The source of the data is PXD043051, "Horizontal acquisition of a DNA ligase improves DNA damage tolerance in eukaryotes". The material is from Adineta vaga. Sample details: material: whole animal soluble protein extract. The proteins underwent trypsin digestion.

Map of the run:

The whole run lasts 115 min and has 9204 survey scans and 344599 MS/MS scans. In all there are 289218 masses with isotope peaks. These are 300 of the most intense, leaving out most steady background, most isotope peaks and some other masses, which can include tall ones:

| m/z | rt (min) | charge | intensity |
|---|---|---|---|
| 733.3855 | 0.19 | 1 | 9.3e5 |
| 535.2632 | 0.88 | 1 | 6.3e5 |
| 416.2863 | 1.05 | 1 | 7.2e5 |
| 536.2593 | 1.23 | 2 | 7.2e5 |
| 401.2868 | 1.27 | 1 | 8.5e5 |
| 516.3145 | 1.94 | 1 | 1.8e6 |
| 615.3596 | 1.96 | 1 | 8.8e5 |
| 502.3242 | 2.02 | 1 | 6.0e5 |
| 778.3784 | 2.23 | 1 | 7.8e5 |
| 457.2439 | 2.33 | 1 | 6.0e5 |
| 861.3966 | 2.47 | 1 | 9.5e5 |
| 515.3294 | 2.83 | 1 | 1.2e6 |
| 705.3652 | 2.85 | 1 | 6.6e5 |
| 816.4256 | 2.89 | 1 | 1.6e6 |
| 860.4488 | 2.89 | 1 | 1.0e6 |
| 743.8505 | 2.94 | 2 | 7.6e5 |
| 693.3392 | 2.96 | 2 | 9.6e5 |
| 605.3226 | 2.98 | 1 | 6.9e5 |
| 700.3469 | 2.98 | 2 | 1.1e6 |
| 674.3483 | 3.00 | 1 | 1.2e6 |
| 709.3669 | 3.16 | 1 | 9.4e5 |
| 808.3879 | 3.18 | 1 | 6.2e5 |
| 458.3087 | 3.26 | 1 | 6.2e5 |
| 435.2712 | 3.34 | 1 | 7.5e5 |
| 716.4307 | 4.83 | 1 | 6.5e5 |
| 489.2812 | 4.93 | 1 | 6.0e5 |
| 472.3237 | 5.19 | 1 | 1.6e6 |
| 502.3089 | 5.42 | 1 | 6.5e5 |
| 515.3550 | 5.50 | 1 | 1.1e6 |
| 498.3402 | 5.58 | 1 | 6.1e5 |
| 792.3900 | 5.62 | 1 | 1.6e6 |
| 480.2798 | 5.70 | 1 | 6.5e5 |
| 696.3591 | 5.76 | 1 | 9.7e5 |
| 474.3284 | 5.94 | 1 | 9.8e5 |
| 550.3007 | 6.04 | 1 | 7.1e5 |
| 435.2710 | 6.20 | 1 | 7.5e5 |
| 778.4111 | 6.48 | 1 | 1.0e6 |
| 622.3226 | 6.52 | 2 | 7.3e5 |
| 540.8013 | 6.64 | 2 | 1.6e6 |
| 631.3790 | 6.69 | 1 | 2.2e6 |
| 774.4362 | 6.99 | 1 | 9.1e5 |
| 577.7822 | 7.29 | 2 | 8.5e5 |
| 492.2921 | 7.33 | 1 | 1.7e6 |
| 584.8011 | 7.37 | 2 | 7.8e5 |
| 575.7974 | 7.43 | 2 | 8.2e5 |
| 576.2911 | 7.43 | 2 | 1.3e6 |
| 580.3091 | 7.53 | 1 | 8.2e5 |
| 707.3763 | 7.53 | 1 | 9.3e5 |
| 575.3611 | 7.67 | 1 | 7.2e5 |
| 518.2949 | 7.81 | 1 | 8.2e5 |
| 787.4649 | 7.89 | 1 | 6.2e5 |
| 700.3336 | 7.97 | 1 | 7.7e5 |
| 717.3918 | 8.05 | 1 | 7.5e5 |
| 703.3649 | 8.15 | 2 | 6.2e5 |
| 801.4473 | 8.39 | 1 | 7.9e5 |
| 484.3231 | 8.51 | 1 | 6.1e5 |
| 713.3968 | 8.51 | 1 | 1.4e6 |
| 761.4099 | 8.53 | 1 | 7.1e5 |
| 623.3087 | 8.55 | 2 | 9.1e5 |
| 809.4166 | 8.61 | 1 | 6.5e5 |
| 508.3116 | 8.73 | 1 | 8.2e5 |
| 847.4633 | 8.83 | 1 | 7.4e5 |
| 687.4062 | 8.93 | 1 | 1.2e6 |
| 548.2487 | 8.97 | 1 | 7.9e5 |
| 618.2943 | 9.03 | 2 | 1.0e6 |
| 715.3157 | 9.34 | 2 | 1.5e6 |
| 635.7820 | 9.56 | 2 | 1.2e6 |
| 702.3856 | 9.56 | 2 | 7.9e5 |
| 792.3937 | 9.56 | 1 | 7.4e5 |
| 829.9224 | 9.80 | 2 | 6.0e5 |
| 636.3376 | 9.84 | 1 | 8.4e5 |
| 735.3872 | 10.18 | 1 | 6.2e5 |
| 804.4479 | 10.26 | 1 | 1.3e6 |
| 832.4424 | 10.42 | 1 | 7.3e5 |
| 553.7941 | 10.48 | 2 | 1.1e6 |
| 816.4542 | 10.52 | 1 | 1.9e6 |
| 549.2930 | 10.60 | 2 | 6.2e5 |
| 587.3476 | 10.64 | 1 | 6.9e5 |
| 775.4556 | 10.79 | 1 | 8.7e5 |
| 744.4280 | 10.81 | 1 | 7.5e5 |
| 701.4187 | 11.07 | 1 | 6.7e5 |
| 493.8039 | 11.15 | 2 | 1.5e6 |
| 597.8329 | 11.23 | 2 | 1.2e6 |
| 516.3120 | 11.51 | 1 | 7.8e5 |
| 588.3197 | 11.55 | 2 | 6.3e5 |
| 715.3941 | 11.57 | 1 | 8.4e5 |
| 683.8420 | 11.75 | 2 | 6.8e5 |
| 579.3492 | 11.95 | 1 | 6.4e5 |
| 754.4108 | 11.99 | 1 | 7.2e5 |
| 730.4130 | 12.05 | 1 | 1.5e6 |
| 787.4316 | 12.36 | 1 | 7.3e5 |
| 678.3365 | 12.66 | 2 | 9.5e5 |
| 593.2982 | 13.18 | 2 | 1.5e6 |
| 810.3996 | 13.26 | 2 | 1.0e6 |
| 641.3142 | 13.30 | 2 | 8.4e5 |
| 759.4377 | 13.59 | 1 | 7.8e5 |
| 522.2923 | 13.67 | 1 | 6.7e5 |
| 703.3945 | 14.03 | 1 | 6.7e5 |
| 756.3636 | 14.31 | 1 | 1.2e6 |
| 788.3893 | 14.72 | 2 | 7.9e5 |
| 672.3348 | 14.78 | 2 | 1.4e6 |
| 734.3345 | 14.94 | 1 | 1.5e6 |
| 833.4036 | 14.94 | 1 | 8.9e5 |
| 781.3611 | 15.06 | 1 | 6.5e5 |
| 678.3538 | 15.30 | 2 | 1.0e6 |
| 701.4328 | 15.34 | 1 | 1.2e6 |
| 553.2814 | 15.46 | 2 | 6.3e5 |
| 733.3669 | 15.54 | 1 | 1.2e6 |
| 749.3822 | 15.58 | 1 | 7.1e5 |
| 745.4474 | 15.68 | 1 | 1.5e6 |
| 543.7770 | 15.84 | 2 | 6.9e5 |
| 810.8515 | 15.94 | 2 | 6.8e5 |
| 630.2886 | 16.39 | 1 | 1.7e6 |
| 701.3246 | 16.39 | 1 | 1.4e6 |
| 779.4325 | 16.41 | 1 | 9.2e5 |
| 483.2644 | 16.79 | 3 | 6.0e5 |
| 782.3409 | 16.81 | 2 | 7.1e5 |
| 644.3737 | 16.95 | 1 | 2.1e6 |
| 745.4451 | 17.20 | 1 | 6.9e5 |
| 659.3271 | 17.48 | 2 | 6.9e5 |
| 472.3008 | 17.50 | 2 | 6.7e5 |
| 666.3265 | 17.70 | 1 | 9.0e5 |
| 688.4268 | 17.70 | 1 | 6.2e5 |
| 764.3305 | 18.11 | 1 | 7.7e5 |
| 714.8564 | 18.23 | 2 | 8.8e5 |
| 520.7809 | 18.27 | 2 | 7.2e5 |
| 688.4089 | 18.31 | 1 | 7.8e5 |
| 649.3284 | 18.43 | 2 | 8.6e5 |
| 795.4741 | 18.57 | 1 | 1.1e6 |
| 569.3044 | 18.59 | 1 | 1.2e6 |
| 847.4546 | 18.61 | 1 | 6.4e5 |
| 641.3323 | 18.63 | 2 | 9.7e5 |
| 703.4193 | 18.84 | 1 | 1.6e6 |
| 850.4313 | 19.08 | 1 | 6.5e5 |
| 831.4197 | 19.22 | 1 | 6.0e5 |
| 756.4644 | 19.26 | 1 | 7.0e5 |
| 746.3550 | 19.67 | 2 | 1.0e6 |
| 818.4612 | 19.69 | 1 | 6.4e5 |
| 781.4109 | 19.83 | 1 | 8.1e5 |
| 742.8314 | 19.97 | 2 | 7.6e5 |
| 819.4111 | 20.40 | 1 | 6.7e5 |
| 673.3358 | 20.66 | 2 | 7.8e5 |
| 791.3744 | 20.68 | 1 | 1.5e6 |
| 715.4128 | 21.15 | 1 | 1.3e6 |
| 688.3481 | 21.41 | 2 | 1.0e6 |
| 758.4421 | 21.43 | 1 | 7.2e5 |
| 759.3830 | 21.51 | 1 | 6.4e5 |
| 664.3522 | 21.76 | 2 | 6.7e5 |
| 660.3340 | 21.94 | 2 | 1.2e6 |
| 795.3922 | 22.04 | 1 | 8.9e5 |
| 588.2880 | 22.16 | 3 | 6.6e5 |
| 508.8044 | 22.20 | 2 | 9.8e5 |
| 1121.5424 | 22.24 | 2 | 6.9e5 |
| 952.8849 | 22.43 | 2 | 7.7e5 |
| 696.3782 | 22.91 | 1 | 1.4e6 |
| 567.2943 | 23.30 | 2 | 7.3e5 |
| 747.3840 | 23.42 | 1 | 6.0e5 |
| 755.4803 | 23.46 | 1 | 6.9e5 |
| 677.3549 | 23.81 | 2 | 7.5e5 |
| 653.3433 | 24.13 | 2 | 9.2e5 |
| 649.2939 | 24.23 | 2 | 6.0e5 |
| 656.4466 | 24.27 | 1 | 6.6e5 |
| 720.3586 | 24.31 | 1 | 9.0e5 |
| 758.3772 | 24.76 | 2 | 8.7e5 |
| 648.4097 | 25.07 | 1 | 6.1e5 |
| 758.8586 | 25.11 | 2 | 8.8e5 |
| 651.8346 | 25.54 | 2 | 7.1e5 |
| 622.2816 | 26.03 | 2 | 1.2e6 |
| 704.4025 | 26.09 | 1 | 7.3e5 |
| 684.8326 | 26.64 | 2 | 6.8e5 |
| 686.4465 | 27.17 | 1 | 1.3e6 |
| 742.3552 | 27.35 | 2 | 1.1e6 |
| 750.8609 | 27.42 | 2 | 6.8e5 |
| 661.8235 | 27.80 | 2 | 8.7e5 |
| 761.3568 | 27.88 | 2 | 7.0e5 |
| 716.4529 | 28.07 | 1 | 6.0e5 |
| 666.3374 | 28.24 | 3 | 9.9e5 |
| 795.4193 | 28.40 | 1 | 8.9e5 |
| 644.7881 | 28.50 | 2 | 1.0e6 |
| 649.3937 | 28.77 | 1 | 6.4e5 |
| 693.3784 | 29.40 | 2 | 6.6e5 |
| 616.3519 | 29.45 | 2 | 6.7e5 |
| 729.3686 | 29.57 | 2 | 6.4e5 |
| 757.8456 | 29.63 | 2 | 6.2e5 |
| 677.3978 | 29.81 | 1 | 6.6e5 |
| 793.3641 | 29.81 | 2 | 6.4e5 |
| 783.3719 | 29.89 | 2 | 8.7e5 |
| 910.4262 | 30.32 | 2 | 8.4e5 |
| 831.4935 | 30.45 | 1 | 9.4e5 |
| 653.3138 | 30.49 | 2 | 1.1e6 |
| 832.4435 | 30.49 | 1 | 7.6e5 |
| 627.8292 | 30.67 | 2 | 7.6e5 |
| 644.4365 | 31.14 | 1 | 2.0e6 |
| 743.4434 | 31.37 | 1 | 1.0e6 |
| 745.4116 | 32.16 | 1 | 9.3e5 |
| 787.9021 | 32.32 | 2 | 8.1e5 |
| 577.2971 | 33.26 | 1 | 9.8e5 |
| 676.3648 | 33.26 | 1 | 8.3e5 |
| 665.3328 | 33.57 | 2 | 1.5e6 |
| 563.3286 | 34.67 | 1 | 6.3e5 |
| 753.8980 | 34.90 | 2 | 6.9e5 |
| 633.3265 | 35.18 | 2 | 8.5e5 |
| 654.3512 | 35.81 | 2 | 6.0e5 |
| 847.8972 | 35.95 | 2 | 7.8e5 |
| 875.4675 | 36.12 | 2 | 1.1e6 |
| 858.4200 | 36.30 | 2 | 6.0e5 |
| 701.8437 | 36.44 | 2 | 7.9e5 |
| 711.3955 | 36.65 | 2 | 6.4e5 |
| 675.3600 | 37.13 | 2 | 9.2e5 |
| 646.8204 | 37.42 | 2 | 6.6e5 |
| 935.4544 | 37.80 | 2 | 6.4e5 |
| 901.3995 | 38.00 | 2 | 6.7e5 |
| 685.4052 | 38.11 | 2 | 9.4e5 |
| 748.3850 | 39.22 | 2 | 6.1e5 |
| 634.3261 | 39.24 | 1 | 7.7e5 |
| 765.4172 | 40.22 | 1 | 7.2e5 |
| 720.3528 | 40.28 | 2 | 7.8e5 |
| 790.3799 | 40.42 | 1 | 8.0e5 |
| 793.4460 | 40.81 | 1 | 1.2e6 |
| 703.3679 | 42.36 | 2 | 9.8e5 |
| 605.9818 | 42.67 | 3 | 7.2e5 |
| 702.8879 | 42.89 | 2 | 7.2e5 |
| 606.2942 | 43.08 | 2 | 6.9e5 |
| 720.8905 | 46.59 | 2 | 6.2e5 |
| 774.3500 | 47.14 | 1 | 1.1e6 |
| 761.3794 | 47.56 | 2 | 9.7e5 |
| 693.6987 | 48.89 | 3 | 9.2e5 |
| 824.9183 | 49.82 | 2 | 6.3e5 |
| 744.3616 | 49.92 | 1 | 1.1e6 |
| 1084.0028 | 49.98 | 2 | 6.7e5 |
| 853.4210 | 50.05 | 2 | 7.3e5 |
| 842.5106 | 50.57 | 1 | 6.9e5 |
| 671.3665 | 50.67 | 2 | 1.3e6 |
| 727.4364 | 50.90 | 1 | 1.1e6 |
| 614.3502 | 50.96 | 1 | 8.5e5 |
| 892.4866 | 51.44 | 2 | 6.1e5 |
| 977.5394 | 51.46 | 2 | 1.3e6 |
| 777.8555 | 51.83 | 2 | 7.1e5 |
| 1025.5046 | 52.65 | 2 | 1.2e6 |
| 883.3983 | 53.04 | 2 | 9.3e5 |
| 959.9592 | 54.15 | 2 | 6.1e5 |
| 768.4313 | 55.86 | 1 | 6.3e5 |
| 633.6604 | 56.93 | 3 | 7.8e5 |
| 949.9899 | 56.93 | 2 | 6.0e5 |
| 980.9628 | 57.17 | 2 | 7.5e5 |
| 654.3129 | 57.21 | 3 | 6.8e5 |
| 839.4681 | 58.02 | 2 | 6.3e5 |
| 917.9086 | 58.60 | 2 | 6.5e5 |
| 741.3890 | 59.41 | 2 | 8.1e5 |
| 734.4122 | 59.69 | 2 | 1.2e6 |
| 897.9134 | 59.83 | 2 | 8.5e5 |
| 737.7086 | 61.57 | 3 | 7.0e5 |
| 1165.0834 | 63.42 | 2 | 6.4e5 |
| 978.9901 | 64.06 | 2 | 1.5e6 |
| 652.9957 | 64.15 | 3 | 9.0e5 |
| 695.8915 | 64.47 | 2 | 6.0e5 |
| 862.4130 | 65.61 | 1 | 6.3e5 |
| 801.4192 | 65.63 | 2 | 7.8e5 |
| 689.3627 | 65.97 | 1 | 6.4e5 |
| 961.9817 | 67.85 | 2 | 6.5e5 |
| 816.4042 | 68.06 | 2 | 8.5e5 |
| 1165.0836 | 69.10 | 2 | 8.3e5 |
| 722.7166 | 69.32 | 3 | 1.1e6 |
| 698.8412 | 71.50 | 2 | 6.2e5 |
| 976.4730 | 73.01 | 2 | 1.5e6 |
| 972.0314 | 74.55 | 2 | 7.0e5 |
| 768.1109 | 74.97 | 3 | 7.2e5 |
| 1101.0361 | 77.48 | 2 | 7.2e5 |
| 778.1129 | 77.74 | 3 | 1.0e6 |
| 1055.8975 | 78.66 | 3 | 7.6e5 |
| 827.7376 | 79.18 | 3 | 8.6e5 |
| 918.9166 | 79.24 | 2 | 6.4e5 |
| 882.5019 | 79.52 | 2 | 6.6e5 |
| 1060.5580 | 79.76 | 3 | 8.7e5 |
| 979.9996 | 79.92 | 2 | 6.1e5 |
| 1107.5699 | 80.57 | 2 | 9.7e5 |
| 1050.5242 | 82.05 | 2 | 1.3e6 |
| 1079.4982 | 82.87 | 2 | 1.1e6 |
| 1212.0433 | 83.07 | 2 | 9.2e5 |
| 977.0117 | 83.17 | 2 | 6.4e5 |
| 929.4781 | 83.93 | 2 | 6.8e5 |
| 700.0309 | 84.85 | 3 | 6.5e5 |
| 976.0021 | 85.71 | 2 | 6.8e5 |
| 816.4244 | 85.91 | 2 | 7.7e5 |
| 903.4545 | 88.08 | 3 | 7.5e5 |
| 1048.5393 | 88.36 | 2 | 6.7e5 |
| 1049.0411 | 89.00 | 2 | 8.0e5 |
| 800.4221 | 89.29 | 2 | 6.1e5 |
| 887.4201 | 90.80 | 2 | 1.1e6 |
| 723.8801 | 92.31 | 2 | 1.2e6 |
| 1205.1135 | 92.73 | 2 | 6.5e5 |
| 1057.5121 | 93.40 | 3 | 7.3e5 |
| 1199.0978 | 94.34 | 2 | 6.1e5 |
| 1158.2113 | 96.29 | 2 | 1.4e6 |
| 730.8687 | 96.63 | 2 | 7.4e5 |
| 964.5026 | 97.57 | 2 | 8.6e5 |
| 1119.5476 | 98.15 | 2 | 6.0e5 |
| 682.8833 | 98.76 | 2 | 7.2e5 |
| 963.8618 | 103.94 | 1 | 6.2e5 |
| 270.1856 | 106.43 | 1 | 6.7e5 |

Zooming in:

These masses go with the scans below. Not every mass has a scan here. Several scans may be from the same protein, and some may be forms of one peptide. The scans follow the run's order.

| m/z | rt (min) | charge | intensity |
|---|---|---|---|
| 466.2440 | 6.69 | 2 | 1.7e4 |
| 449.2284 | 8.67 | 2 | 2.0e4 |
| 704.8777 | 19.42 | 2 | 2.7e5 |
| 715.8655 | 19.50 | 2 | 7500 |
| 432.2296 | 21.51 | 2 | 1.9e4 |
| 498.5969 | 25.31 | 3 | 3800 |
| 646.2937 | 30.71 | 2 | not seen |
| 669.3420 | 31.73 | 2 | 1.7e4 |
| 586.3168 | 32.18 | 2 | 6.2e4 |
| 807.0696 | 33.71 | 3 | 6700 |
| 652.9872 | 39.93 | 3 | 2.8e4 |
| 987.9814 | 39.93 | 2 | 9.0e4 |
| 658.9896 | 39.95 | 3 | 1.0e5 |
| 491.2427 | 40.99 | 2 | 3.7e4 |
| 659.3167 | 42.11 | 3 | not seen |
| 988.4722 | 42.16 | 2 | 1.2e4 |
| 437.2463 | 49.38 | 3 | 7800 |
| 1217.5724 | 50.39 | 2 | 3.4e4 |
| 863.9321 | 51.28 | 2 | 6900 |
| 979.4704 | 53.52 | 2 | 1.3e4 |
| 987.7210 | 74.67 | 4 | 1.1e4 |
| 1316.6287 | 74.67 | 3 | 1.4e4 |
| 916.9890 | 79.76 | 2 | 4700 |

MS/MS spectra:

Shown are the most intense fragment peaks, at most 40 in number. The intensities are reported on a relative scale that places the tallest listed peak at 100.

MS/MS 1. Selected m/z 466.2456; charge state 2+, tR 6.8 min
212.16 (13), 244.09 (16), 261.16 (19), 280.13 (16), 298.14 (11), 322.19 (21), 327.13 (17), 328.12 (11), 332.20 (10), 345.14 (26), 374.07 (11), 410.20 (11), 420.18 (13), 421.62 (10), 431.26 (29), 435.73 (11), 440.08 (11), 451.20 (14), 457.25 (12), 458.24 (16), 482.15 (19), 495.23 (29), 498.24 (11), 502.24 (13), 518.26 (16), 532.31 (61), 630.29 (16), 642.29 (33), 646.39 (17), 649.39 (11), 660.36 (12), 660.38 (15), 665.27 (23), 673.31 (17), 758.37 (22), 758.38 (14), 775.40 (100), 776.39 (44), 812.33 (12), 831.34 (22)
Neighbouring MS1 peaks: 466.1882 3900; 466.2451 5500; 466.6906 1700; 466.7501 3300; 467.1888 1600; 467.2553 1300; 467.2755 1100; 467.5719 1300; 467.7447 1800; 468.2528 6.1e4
Fragment ions: none made
Interpretation: unknown

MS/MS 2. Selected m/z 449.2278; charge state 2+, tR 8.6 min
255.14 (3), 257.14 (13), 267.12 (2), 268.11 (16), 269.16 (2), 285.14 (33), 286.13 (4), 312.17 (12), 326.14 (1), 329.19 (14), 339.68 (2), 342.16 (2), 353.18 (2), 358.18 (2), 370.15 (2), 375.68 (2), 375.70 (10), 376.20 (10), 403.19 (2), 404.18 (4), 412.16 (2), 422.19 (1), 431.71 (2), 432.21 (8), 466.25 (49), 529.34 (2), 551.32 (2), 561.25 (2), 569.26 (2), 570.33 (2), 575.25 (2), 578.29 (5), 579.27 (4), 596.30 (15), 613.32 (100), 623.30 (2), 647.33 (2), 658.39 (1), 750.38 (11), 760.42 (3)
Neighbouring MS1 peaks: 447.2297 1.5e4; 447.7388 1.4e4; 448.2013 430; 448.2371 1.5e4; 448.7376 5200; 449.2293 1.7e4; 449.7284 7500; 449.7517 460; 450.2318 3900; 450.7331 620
Fragment ions:
329.19,y3
466.25,y4
613.32,y5
750.38,y6
375.70,y6^2
285.14,b2
432.21,b3
569.26,b4
255.14,y2-NH3
312.17,y3-NH3
596.30,y5-NH3
267.12,b2-H2O
257.14,a2
342.16,int(FHG)
422.19,int(HFH)
Interpretation: FHFHGPR
Posterior probability: 95%

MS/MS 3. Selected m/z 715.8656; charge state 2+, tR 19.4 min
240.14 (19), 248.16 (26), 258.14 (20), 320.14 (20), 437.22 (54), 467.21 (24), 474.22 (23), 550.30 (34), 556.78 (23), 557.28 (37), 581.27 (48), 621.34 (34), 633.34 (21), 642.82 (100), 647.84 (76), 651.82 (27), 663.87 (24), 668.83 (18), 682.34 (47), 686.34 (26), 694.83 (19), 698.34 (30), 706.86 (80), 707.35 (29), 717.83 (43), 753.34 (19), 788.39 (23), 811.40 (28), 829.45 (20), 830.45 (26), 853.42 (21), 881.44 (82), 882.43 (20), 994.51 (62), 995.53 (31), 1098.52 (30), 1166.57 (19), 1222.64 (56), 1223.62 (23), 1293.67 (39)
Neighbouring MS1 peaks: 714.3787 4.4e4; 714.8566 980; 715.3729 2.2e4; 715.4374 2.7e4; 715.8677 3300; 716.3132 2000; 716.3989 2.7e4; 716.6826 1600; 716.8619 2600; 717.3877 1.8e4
Fragment ions:
248.16,y2
682.34,y6
881.44,y8
994.51,y9
1222.64,y11
1293.67,y12
437.22,b4
550.30,b5
621.34,b6
642.82,b12^2
320.14,b3-H2O
706.86,prec-H2O^2
707.35,prec-NH3^2
Interpretation: HAEVLAQPVESTK and a sodium ion in place of a proton (+21.982 Da), position not fixed by the fragments
Posterior probability: 90%

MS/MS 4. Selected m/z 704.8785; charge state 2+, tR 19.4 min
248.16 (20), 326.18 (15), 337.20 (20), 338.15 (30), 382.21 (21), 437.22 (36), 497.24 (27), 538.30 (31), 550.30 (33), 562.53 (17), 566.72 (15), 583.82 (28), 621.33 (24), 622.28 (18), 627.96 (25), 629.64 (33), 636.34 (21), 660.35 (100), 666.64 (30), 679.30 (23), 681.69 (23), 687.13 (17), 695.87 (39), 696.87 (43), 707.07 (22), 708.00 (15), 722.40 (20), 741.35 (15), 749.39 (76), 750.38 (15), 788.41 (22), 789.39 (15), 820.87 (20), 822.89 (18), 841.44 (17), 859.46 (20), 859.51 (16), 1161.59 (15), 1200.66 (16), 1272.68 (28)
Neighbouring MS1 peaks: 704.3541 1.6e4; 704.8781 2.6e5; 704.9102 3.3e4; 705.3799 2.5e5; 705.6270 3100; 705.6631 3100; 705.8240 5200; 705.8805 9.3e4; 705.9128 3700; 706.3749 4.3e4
Compared with scan 3, the neutral mass is about 21.97 Da lighter. The peaks in common include that scan's b4, b5, b6 and y2. Moved by the same mass: that scan's y6 to 660.35, y8 to 859.46, y11 to 1200.66.
Fragment ions:
248.16,y2
660.35,y6
788.41,y7
859.46,y8
1200.66,y11
636.34,y12^2
338.15,b3
437.22,b4
550.30,b5
621.33,b6
749.39,b7
1161.59,b11
841.44,y8-H2O
695.87,prec-H2O^2
Interpretation: HAEVLAQPVESTK
Posterior probability: 99%

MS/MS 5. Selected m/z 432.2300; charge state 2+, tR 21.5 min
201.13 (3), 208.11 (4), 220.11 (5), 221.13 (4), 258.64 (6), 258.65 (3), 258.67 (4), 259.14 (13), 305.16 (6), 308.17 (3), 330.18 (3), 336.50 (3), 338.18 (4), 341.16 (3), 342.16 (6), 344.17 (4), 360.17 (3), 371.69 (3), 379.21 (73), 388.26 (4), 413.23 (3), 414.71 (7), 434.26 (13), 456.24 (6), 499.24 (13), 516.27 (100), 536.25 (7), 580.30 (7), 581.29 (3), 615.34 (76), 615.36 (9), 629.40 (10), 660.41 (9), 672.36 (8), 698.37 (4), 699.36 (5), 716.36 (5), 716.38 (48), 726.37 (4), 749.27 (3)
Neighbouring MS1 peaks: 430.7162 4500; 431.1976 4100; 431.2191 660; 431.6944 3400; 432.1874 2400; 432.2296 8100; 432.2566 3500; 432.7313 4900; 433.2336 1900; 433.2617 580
Fragment ions:
379.21,y3
516.27,y4
258.64,y4^2
615.34,y5
308.17,y5^2
716.38,y6
305.16,y2-NH3
499.24,y4-NH3
698.37,y6-H2O
699.36,y6-NH3
330.18,b3-H2O
221.13,a2
201.13,int(TV)
338.18,int(TVH)
342.16,int(HGF)
Interpretation: FTVHGFR
Posterior probability: 98%

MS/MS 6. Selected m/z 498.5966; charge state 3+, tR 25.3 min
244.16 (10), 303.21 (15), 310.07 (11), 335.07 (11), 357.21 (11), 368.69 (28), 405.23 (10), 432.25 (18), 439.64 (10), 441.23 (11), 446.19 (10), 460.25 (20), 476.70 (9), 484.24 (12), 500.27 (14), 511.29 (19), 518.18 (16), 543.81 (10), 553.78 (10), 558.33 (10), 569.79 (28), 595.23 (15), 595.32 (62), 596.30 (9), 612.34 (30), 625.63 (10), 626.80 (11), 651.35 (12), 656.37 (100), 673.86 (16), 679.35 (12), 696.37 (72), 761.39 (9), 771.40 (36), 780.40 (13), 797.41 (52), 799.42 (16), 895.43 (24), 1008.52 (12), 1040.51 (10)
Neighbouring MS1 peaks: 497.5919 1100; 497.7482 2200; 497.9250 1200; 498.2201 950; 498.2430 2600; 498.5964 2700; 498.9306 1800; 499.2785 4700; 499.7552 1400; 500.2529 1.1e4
Fragment ions:
303.21,y2
432.25,y3
595.32,y4
696.37,y5
797.41,y6
1040.51,y8
626.80,y10^2
357.21,b3
511.29,b5
679.35,b6-H2O
780.40,b7-H2O
441.23,b8-H2O^2
Interpretation: KLDPGWTTYEKR
Posterior probability: 99%

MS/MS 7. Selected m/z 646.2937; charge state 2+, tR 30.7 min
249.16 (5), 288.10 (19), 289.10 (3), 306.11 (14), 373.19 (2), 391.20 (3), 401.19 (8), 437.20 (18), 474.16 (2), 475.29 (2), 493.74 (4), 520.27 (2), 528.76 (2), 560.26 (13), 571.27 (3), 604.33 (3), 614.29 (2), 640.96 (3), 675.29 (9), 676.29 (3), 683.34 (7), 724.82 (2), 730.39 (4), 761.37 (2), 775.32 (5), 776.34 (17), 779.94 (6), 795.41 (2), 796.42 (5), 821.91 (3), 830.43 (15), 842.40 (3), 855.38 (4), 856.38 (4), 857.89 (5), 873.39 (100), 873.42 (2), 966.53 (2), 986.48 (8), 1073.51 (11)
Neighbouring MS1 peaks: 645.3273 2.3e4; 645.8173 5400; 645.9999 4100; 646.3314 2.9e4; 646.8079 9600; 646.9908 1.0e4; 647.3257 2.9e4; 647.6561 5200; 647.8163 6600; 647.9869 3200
Fragment ions:
560.26,y4
675.29,y5
776.34,y6
873.39,y7
437.20,y7^2
986.48,y8
493.74,y8^2
1073.51,y9
306.11,b3
855.38,y7-H2O
288.10,b3-H2O
401.19,b4-H2O
474.16,int(PTDC[+57.0215])
856.38,y7-H2O isotope
Interpretation: SMSLPTDC[+57.0215]PQR
Posterior probability: 98%

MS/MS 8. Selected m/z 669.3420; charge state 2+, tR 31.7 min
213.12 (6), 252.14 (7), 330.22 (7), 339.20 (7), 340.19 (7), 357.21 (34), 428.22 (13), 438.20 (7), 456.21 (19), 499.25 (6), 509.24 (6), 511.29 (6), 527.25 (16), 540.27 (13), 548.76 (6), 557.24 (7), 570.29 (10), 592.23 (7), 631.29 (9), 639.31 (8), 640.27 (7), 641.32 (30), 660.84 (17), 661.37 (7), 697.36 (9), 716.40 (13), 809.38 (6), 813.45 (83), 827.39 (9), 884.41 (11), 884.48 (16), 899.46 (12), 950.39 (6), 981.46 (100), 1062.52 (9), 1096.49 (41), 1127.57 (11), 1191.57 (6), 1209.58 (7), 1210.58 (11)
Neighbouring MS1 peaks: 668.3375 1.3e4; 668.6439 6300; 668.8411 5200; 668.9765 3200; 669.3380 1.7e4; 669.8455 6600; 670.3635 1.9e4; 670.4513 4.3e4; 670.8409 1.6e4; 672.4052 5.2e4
Relative to scan 6, this peptide measures about 156.10 Da lighter. Shared peaks include that scan's b3 and b5. Moved by the same mass, divided by the ion's charge: that scan's y5 to 540.27 (y4 here), y6 to 641.32 (y5 here), y8 to 884.41 (y7 here), y10^2 to 548.76 (y9^2 here).
Fragment ions:
540.27,y4
641.32,y5
827.39,y6
884.41,y7
981.46,y8
1096.49,y9
548.76,y9^2
1209.58,y10
357.21,b3
511.29,b5
697.36,b6
899.46,b8
1062.52,b9
1191.57,b10
809.38,y6-H2O
339.20,b3-H2O
340.19,b3-NH3
660.84,prec-NH3^2
1210.58,y10 isotope
Interpretation: KLDPGWTTYEK
Posterior probability: 99%

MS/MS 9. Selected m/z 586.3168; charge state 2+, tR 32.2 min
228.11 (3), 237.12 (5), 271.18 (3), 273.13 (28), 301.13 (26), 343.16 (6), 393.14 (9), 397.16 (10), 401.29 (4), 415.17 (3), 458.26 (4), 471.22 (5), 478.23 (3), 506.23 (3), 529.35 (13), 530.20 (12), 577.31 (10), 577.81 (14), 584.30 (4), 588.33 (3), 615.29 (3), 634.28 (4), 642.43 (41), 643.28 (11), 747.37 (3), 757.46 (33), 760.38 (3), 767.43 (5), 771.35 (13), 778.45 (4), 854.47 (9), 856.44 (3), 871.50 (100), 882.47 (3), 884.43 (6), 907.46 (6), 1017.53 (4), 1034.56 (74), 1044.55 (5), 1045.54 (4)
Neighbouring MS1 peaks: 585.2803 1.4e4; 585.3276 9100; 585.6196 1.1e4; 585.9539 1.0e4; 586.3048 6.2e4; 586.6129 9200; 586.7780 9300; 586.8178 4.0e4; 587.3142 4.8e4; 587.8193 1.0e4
Fragment ions:
401.29,y3
529.35,y4
642.43,y5
757.46,y6
871.50,y7
1034.56,y8
301.13,b2
415.17,b3
530.20,b4
643.28,b5
771.35,b6
884.43,b7
271.18,y2-NH3
854.47,y7-NH3
1017.53,y8-NH3
397.16,b3-H2O
273.13,a2
615.29,a5
577.31,prec-H2O^2
577.81,prec-NH3^2
343.16,int(NDI)
393.14,int(YND)
471.22,int(NDIQ)
506.23,int(YNDI)
Interpretation: HYNDIQILR
Posterior probability: 99%

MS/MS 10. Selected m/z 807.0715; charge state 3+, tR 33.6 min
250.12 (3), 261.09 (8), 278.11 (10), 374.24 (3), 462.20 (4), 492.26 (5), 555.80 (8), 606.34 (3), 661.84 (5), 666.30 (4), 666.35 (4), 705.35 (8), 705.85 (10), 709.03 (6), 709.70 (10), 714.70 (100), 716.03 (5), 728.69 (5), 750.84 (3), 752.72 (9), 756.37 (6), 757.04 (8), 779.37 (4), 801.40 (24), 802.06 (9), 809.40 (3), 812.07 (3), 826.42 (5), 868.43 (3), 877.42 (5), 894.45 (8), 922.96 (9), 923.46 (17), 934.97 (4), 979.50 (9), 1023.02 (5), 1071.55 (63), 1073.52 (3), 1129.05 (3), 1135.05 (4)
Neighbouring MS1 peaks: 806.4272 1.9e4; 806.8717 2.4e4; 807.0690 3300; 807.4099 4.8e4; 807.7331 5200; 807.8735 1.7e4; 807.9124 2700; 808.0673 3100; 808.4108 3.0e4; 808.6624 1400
Fragment ions:
374.24,y3
661.84,y11^2
705.35,y12^2
894.45,y15^2
922.96,y16^2
979.50,y17^2
1023.02,y18^2
1071.55,y19^2
714.70,y19^3
752.72,y20^3
278.11,b2
462.20,b4
261.09,b2-NH3
250.12,a2
801.40,prec-NH3^3
492.26,int(PSLGH)
705.85,y12^2 isotope
923.46,y16^2 isotope
Interpretation: YNPSLGHLQSADK[+57.0215]TNAQYVQK
Posterior probability: 35%

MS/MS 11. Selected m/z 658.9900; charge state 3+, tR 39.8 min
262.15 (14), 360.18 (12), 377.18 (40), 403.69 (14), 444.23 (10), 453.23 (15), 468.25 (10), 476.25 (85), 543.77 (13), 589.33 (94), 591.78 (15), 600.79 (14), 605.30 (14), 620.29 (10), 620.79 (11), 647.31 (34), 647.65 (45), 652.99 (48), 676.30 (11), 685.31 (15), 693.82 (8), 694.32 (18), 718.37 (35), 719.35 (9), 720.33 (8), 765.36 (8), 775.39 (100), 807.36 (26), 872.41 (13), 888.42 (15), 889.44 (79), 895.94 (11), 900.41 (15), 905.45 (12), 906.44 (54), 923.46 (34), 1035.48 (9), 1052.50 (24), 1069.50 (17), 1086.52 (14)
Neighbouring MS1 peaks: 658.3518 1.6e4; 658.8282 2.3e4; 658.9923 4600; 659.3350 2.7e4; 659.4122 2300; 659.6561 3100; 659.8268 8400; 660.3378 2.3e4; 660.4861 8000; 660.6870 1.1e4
Fragment ions:
262.15,y2
377.18,y3
476.25,y4
589.33,y5
718.37,y6
775.39,y7
889.44,y8
1052.50,y9
923.46,b9
1086.52,b10
543.77,b10^2
600.79,b11^2
693.82,b13^2
872.41,y8-NH3
1035.48,y9-NH3
605.30,b6-NH3
719.35,b7-H2O
720.33,b7-NH3
360.18,b7-H2O^2
807.36,b8-NH3
403.69,b8-H2O^2
905.45,b9-H2O
906.44,b9-NH3
453.23,b9-H2O^2
1069.50,b10-NH3
591.78,b11-H2O^2
620.29,b12-H2O^2
620.79,b12-NH3^2
685.31,b13-NH3^2
652.99,prec-H2O^3
Interpretation: QGSIVHDSVYNGEIVDSR
Posterior probability: 90%

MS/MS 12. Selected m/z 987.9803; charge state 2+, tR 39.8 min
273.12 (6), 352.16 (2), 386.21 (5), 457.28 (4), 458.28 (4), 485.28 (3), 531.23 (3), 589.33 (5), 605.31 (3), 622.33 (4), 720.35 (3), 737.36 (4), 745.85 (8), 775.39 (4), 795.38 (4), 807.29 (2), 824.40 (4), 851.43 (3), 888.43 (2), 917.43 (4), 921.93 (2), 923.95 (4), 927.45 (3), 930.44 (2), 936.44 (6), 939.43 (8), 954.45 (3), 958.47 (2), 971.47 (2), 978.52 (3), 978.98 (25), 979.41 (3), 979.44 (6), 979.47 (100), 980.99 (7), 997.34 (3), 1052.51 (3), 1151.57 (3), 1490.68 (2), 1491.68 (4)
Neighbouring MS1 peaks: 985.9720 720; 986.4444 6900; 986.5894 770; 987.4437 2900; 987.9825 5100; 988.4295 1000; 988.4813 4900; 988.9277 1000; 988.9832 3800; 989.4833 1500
Same neutral mass as scan 11, at another charge and at about the same time. Shared peaks include scan 11's y5, y7 and y9.
Fragment ions:
589.33,y5
775.39,y7
1052.51,y9
1151.57,y10
1490.68,y13
745.85,y13^2
795.38,y14^2
923.95,y17^2
273.12,b3
386.21,b4
485.28,b5
622.33,b6
737.36,b7
824.40,b8
605.31,b6-NH3
720.35,b7-NH3
457.28,a5
978.98,prec-H2O^2
979.47,prec-NH3^2
352.16,int(VHD)
1491.68,y13 isotope
Interpretation: QGSIVHDSVYNGEIVDSR
Posterior probability: 99%

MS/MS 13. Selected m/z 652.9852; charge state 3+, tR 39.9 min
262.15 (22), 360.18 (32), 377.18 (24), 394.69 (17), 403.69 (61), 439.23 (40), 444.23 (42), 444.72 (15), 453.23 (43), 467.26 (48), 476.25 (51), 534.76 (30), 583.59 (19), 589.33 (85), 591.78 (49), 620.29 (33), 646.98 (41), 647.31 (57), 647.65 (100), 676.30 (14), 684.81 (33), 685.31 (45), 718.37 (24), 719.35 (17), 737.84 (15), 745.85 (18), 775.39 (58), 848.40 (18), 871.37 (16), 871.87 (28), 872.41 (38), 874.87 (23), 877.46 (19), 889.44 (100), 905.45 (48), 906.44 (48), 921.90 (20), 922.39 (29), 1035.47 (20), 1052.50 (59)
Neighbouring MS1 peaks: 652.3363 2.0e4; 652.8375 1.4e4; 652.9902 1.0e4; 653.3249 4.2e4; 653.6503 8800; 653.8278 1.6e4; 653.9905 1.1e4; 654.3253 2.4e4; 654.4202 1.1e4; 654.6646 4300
Compared with scan 12, the neutral mass is about 18.01 Da lighter. The peaks in common include that scan's y5, y7, y9 and y13^2. Shifted by that mass: scan 12's b5 to 467.26, b7 to 719.35.
Fragment ions:
262.15,y2
377.18,y3
476.25,y4
589.33,y5
718.37,y6
775.39,y7
889.44,y8
1052.50,y9
745.85,y13^2
467.26,b5
719.35,b7
360.18,b7^2
403.69,b8^2
905.45,b9
453.23,b9^2
534.76,b10^2
591.78,b11^2
620.29,b12^2
684.81,b13^2
848.40,b16^2
872.41,y8-NH3
1035.47,y9-NH3
906.44,y17-NH3^2
394.69,b8-H2O^2
444.23,b9-H2O^2
676.30,b13-NH3^2
877.46,a9
646.98,prec-H2O^3
647.31,prec-NH3^3
647.65,prec-NH3^3 isotope
685.31,b13^2 isotope
Interpretation: QGS[-18.0106]IVHDSVYNGEIVDSR
Posterior probability: 75%
Next best: QGSIVHD[-18.0106]SVYNGEIVDSR, probability 5%
The fragments leave the site open.

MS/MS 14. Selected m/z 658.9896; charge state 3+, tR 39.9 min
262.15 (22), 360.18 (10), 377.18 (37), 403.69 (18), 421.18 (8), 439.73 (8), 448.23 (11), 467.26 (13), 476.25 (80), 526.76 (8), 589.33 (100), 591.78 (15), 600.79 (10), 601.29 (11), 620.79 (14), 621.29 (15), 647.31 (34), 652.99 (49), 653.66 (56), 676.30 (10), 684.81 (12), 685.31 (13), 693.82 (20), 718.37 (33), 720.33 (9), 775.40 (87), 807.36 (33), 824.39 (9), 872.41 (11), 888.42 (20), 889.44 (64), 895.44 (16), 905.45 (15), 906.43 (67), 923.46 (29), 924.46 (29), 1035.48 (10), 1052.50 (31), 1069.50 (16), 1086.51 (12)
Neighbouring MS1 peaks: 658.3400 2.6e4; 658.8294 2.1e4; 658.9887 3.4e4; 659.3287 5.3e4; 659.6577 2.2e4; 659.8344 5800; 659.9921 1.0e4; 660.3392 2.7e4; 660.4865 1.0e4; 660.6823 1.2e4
Same neutral mass as scan 12, in a different charge state and at about the same time. Shared peaks include that scan's b8, y5, y7 and y9.
Fragment ions:
262.15,y2
377.18,y3
476.25,y4
589.33,y5
718.37,y6
775.40,y7
889.44,y8
1052.50,y9
526.76,y9^2
895.44,y16^2
824.39,b8
923.46,b9
1086.51,b10
600.79,b11^2
693.82,b13^2
872.41,y8-NH3
1035.48,y9-NH3
467.26,b5-H2O
720.33,b7-NH3
360.18,b7-H2O^2
807.36,b8-NH3
403.69,b8-H2O^2
905.45,b9-H2O
906.43,b9-NH3
1069.50,b10-NH3
591.78,b11-H2O^2
620.79,b12-NH3^2
684.81,b13-H2O^2
685.31,b13-NH3^2
652.99,prec-H2O^3
601.29,b11^2 isotope
621.29,b12-NH3^2 isotope
924.46,b9 isotope
Interpretation: QGSIVHDSVYNGEIVDSR
Posterior probability: 99%

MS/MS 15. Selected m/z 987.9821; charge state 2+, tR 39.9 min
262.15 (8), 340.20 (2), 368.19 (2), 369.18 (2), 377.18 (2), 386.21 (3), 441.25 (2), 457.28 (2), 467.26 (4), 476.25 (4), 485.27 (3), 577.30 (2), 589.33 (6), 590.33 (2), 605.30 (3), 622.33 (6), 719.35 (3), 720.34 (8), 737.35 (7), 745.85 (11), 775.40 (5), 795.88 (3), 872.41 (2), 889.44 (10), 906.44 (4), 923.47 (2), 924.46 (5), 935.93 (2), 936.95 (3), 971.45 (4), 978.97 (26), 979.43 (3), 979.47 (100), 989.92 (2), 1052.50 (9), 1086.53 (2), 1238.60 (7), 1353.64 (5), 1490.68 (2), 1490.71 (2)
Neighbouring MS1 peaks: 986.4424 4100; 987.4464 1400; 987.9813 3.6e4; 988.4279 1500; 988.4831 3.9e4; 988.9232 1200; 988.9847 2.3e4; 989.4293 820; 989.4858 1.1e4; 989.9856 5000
The same neutral mass as scan 11, in a different charge state and at about the same time. The peaks in common include scan 11's b10, y2, y3, y4, y5, y7, y8 and y9.
Fragment ions:
262.15,y2
377.18,y3
476.25,y4
589.33,y5
775.40,y7
889.44,y8
1052.50,y9
1238.60,y11
1353.64,y12
1490.68,y13
745.85,y13^2
386.21,b4
485.27,b5
622.33,b6
737.35,b7
923.47,b9
1086.53,b10
872.41,y8-NH3
368.19,b4-H2O
369.18,b4-NH3
467.26,b5-H2O
605.30,b6-NH3
719.35,b7-H2O
720.34,b7-NH3
906.44,b9-NH3
978.97,prec-H2O^2
979.47,prec-NH3^2
Interpretation: QGSIVHDSVYNGEIVDSR
Posterior probability: 99%

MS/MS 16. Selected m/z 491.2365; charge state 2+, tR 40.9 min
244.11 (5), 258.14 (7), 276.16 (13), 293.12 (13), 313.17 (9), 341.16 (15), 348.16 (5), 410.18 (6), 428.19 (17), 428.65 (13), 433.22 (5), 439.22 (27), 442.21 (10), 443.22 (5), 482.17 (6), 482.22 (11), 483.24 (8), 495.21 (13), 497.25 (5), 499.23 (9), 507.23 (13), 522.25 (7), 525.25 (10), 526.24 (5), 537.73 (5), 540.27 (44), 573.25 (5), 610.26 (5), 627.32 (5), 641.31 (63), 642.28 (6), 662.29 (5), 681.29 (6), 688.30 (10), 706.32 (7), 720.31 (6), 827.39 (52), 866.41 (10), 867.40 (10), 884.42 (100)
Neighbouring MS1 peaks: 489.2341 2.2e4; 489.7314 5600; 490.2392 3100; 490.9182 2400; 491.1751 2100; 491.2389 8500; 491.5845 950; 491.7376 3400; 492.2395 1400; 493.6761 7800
Against scan 8, this peptide measures about 356.21 Da lighter. Recurring here: scan 8's y4, y5, y6 and y7. Moved by the same mass: scan 8's b6 to 341.16 (b3 here), b9 to 706.32 (b6 here).
Fragment ions:
276.16,y2
439.22,y3
540.27,y4
641.31,y5
827.39,y6
884.42,y7
341.16,b3
442.21,b4
706.32,b6
522.25,y4-H2O
866.41,y7-H2O
525.25,b5-H2O
688.30,b6-H2O
313.17,a3
244.11,int(GW)
495.21,int(TTYE)
867.40,y7-H2O isotope
Interpretation: PGWTTYEK
Posterior probability: 99%

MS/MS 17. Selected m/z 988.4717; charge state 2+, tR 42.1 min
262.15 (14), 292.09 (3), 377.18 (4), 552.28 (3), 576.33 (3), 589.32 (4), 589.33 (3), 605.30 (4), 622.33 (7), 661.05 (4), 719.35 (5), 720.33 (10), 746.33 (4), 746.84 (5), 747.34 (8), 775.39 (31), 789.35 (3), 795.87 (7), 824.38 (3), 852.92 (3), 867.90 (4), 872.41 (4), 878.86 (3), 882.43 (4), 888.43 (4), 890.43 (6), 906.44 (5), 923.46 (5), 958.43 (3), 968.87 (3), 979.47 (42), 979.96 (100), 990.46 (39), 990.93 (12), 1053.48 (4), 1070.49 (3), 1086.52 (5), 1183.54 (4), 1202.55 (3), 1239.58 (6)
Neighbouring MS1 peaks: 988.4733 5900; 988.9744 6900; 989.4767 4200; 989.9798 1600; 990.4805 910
Relative to scan 15, this peptide measures about 0.98 Da heavier. Shared peaks include scan 15's b6, b9, b10, y2, y3, y5 and y7. Moved by the same mass, divided by the ion's charge: that scan's y8 to 890.43, y9 to 1053.48, y11 to 1239.58, y13^2 to 746.33.
Fragment ions:
262.15,y2
377.18,y3
589.33,y5
775.39,y7
890.43,y8
1053.48,y9
1239.58,y11
746.33,y13^2
795.87,y14^2
622.33,b6
824.38,b8
923.46,b9
1086.52,b10
872.41,y8-H2O
605.30,b6-NH3
719.35,b7-H2O
720.33,b7-NH3
906.44,b9-NH3
1183.54,b11-H2O
979.47,prec-H2O^2
979.96,prec-NH3^2
746.84,y13^2 isotope
747.34,y13^2 2nd isotope
Interpretation: QGSIVHDSVYN[+0.9840]GEIVDSR
Posterior probability: 99%

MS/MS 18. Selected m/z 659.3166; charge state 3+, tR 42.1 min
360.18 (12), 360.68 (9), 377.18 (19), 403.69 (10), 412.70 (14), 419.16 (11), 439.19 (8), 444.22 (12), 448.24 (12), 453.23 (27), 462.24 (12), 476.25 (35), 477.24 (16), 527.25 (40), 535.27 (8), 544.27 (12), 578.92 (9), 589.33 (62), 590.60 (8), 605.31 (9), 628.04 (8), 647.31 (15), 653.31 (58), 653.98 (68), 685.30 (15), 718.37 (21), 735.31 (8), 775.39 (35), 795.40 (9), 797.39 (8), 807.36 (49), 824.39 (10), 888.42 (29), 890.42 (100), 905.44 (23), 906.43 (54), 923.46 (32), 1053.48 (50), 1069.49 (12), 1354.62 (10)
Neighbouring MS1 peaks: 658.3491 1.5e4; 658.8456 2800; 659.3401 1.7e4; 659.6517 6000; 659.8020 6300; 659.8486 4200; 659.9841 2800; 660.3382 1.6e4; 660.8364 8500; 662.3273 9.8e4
Same neutral mass as scan 17, at another charge and at about the same time. The peaks in common include that scan's b8, b9, y3, y5, y7, y8 and y9.
Fragment ions:
377.18,y3
476.25,y4
589.33,y5
718.37,y6
775.39,y7
890.42,y8
1053.48,y9
527.25,y9^2
1354.62,y12
824.39,b8
412.70,b8^2
923.46,b9
462.24,b9^2
605.31,b6-NH3
360.18,b7-H2O^2
807.36,b8-NH3
403.69,b8-H2O^2
905.44,b9-H2O
906.43,b9-NH3
453.23,b9-H2O^2
1069.49,b10-NH3
685.30,b13-H2O^2
653.31,prec-H2O^3
439.19,int(VHDS)
Interpretation: QGSIVHDSVYN[+0.9840]GEIVDSR
Posterior probability: 99%

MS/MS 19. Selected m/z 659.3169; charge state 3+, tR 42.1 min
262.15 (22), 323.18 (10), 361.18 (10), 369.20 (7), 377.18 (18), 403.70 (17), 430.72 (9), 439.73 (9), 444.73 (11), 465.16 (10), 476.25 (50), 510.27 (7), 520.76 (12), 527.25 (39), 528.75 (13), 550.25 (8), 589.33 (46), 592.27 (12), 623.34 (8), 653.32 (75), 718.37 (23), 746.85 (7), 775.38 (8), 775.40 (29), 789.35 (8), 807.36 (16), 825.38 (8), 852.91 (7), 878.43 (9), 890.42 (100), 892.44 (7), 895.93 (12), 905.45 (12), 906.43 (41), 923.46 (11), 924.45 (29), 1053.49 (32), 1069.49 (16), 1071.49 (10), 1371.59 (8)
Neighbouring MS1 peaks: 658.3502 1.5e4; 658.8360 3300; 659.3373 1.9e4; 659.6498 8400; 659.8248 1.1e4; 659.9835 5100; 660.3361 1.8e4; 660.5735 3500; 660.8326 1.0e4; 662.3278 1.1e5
The same neutral mass as scan 17, in a different charge state and at about the same time. Recurring here: that scan's b9, y2, y3, y5, y7, y8 and y9.
Fragment ions:
262.15,y2
377.18,y3
476.25,y4
589.33,y5
718.37,y6
775.40,y7
890.42,y8
1053.49,y9
527.25,y9^2
895.93,y16^2
924.45,y17^2
923.46,b9
807.36,b8-NH3
403.70,b8-H2O^2
905.45,b9-H2O
906.43,b9-NH3
1069.49,b10-NH3
592.27,b11-H2O^2
653.32,prec-H2O^3
465.16,int(YN[+0.9840]GE)
Interpretation: QGSIVHDSVYN[+0.9840]GEIVDSR
Posterior probability: 99%

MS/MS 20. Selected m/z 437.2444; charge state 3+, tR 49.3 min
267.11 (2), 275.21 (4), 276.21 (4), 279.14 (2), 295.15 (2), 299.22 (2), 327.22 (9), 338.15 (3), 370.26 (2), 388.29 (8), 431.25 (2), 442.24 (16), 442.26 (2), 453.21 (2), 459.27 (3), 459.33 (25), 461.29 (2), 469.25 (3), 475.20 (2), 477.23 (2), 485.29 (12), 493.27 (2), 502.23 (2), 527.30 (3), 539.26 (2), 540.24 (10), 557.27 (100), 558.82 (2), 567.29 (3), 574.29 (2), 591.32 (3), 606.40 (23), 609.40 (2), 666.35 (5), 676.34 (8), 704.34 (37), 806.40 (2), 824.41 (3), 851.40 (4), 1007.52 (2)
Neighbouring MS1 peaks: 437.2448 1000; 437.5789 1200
Fragment ions:
275.21,y2
388.29,y3
459.33,y4
606.40,y5
557.27,b5
704.34,b6
851.40,b7
539.26,b5-H2O
431.25,prec-H2O^3
295.15,int(FF)
Interpretation: NVIDDFFALKK
Posterior probability: 90%

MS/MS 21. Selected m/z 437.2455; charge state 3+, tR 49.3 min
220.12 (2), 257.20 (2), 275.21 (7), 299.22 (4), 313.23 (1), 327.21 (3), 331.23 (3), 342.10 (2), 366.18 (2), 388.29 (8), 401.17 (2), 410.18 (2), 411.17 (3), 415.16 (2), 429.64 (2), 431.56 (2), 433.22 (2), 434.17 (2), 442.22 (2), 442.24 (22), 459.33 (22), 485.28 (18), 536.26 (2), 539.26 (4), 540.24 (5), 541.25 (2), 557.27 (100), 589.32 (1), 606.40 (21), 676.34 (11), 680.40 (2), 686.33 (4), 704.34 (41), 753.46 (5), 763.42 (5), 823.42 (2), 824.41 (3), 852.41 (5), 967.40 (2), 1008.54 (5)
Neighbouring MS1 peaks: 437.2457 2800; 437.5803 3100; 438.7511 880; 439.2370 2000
The same precursor as scan 20 and at about the same time. The peaks in common include that scan's y2, y3, y4 and y5.
Fragment ions:
275.21,y2
388.29,y3
459.33,y4
606.40,y5
753.46,y6
257.20,y2-H2O
366.18,int(FFA)
Interpretation: NVIDDFFALKK
Posterior probability: 99%

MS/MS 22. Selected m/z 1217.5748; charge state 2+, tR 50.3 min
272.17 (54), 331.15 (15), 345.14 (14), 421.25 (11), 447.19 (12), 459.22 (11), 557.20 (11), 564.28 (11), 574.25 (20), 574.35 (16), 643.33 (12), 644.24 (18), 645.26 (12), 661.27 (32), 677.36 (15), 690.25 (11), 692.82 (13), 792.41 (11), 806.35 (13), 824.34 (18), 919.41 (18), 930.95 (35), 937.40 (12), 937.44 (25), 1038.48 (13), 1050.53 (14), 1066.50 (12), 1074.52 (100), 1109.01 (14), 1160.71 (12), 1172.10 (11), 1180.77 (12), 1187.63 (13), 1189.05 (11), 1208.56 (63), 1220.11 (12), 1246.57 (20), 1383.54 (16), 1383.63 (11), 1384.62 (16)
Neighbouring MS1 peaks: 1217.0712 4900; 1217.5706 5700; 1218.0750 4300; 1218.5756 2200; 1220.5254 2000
Fragment ions:
272.17,y2
564.28,y4
677.36,y5
1074.52,y9
930.95,y16^2
459.22,b5
574.25,b6
661.27,b7
824.34,b8
937.44,b9
1050.53,b10
644.24,b7-NH3
919.41,b9-H2O
1208.56,prec-H2O^2
345.14,int(QTD)
Interpretation: GATQTDSYILRGD[-18.0106]PNGEIYEPR
Posterior probability: 20%
Next best: GATQTDS[-18.0106]YILRGDPNGEIYEPR, probability 10%
The fragments leave the site open.

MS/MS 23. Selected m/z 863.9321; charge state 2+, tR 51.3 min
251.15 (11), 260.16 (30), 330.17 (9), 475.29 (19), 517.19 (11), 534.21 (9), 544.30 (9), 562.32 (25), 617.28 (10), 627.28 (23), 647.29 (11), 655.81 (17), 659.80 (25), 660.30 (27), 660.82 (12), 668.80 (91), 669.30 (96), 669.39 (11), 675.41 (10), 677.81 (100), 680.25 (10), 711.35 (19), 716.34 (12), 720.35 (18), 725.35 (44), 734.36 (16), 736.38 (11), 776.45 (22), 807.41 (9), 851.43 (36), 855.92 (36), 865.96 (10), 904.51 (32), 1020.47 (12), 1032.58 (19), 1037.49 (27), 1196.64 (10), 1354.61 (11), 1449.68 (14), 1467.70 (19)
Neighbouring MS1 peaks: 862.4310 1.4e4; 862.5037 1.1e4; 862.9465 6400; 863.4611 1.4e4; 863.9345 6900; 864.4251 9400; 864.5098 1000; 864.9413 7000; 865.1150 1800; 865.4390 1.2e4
Fragment ions: none made
Interpretation: not identified

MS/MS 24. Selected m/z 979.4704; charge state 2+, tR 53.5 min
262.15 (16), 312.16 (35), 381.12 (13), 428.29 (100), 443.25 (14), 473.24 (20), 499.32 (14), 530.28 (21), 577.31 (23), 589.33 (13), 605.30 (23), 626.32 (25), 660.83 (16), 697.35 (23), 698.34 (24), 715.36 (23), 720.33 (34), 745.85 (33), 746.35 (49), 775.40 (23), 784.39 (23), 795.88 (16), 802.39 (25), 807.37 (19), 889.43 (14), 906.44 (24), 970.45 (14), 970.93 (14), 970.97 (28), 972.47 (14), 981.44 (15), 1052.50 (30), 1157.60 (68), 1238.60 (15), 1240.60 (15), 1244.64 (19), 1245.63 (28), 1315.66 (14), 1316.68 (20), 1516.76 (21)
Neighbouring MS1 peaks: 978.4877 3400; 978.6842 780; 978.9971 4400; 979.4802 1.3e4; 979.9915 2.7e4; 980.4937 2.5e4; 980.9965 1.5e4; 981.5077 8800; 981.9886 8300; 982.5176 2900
Against scan 12, this peptide measures about 17.02 Da lighter. Recurring here: that scan's y5, y7, y9 and y13^2. Moved by the same mass: scan 12's b6 to 605.30, b7 to 720.33, b8 to 807.37.
Fragment ions:
262.15,y2
589.33,y5
775.40,y7
889.43,y8
1052.50,y9
1238.60,y11
745.85,y13^2
605.30,b6
720.33,b7
807.37,b8
906.44,b9
577.31,a6
970.45,prec-H2O^2
970.97,prec-NH3^2
746.35,y13^2 isotope
Interpretation: [-17.0265]-QGSIVHDSVYNGEIVDSR
Posterior probability: 99%

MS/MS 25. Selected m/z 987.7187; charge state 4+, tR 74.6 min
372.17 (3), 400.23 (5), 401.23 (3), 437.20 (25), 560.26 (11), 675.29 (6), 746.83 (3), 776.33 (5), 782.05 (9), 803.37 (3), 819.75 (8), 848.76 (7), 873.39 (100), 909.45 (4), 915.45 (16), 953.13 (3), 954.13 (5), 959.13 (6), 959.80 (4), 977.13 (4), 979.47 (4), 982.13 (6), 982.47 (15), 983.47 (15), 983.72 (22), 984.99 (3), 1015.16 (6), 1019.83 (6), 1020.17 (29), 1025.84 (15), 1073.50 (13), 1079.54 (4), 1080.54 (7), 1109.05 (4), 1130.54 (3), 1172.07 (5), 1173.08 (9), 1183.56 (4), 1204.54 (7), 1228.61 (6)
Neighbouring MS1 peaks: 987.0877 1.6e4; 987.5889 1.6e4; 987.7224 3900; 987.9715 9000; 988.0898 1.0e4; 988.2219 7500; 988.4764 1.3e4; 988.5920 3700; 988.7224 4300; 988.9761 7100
Against scan 7, the neutral mass is about 2656.27 Da heavier. The peaks in common include that scan's y4, y5, y6, y7, y7^2 and y9.
Fragment ions:
400.23,y3
560.26,y4
675.29,y5
776.33,y6
873.39,y7
437.20,y7^2
1073.50,y9
1204.54,y10
746.83,y13^2
803.37,y14^2
1079.54,b19^2
1172.07,b21^2
1228.61,b22^2
915.45,b25^3
959.13,b26^3
1025.84,b28^3
1183.56,b32^3
983.47,prec-NH3^4
983.72,prec-NH3^4 isotope
Interpretation: GHFASSNPVINQIQHNVQWGQLSNSMSLPTDC[+57.0215]PQR
Posterior probability: 90%

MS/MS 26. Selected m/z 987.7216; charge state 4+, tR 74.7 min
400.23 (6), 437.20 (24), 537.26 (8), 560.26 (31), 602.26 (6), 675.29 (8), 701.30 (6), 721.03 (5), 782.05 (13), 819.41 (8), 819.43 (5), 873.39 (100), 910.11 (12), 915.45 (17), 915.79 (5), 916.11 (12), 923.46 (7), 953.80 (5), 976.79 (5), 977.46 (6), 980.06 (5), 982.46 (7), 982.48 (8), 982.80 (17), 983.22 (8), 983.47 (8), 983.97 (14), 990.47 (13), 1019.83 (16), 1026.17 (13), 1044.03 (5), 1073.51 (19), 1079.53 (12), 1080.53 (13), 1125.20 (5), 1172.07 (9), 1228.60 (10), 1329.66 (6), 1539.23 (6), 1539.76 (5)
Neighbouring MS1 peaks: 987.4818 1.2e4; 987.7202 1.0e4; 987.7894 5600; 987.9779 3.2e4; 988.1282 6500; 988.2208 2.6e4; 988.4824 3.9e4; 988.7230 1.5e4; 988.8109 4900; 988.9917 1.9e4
The same precursor as scan 25 and at about the same time. The peaks in common include that scan's b22^2, b25^3, y3, y4, y5, y7, y7^2 and y9.
Fragment ions:
400.23,y3
560.26,y4
675.29,y5
873.39,y7
437.20,y7^2
1073.51,y9
537.26,y9^2
701.30,b7
1079.53,b19^2
1172.07,b21^2
1228.60,b22^2
819.41,b22^3
915.45,b25^3
983.22,prec-H2O^4
983.47,prec-NH3^4
Interpretation: GHFASSNPVINQIQHNVQWGQLSNSMSLPTDC[+57.0215]PQR
Posterior probability: 90%

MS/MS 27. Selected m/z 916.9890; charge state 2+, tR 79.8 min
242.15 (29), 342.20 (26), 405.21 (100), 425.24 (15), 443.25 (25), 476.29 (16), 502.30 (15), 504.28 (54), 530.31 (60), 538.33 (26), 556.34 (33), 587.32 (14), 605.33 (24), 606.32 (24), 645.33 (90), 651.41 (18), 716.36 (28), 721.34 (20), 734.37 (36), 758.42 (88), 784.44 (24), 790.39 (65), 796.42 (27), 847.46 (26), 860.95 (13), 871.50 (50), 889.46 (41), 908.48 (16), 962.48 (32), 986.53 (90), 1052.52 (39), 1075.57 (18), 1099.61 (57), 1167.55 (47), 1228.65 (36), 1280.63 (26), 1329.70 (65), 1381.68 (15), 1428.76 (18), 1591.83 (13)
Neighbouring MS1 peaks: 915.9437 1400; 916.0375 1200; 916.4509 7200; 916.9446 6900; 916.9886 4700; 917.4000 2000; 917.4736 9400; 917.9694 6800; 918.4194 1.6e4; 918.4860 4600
Fragment ions:
530.31,y5
758.42,y7
871.50,y8
986.53,y9
1099.61,y10
1228.65,y11
1329.70,y12
1428.76,y13
1591.83,y14
796.42,y14^2
242.15,b2
405.21,b3
504.28,b4
605.33,b5
734.37,b6
847.46,b7
962.48,b8
1075.57,b9
606.32,y11-NH3^2
587.32,b5-H2O
716.36,b6-H2O
476.29,a4
908.48,prec-NH3^2
342.20,int(LDL)
443.25,int(VTEL)
Interpretation: IQYVTELDLVEGNAIR
Posterior probability: 99%

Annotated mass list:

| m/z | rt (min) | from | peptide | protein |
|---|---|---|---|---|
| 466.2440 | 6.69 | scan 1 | unknown | - |
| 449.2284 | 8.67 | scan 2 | FHFHGPR | alpha-L-rhamnosidase (A0A813T7P0) |
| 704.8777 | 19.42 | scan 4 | HAEVLAQPVESTK | a variant or close relative of alpha-L-rhamnosidase (A0A813T7P0) |
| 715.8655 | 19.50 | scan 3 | HAEVLAQPVESTK plus a sodium ion in place of a proton (+21.982 Da), site not determined | a variant or close relative of alpha-L-rhamnosidase (A0A813T7P0) |
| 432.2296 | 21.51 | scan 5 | FTVHGFR | alpha-L-rhamnosidase (A0A813T7P0) |
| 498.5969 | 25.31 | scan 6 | KLDPGWTTYEKR | alpha-L-rhamnosidase (A0A813T7P0) |
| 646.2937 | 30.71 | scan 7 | SMSLPTDC[+57.0215]PQR | alpha-L-rhamnosidase (A0A813T7P0) |
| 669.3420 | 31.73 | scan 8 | KLDPGWTTYEK | alpha-L-rhamnosidase (A0A813T7P0) |
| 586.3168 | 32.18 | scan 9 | HYNDIQILR | alpha-L-rhamnosidase (A0A813T7P0) |
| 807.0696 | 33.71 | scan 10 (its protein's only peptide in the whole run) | YNPSLGHLQSADK[+57.0215]TNAQYVQK (only a guess) | Uncharacterized protein (A0A813VE54), if the peptide is right (rests on one peptide) |
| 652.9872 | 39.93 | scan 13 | QGS[-18.0106]IVHDSVYNGEIVDSR (uncertain) | a variant or close relative of alpha-L-rhamnosidase (A0A813T7P0), if the peptide is right |
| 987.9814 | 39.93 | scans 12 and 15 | QGSIVHDSVYNGEIVDSR | a variant or close relative of alpha-L-rhamnosidase (A0A813T7P0) |
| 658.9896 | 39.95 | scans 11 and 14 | QGSIVHDSVYNGEIVDSR | a variant or close relative of alpha-L-rhamnosidase (A0A813T7P0) |
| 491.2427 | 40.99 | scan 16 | PGWTTYEK | alpha-L-rhamnosidase (A0A813T7P0) |
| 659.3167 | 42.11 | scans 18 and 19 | QGSIVHDSVYN[+0.9840]GEIVDSR | a variant or close relative of alpha-L-rhamnosidase (A0A813T7P0) |
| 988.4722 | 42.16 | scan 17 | QGSIVHDSVYN[+0.9840]GEIVDSR | a variant or close relative of alpha-L-rhamnosidase (A0A813T7P0) |
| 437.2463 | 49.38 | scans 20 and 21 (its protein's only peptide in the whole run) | NVIDDFFALKK | CoA-binding domain-containing protein (A0A814CW15) (rests on one peptide) |
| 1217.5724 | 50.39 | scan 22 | GATQTDSYILRGD[-18.0106]PNGEIYEPR (only a guess) | a variant or close relative of alpha-L-rhamnosidase (A0A813T7P0), if the peptide is right |
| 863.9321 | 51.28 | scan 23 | unknown | - |
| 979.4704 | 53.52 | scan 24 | [-17.0265]-QGSIVHDSVYNGEIVDSR | a variant or close relative of alpha-L-rhamnosidase (A0A813T7P0) |
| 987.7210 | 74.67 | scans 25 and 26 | GHFASSNPVINQIQHNVQWGQLSNSMSLPTDC[+57.0215]PQR | alpha-L-rhamnosidase (A0A813T7P0) |
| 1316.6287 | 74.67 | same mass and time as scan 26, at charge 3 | GHFASSNPVINQIQHNVQWGQLSNSMSLPTDC[+57.0215]PQR | alpha-L-rhamnosidase (A0A813T7P0) |
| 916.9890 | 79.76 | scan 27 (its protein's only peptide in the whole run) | IQYVTELDLVEGNAIR | Uncharacterized protein (A0A813VE54) (rests on one peptide) |

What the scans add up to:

- Scans 2, 3, 4, 5, 6, 7, 8, 9, 11, 12, 14, 15, 16, 17, 18, 19, 24, 25 and 26: 10 peptides of alpha-L-rhamnosidase (EDS130_LOCUS5193, A0A813T7P0, Adineta ricciae) or of its close relatives. Scans 13 and 22 may belong here too.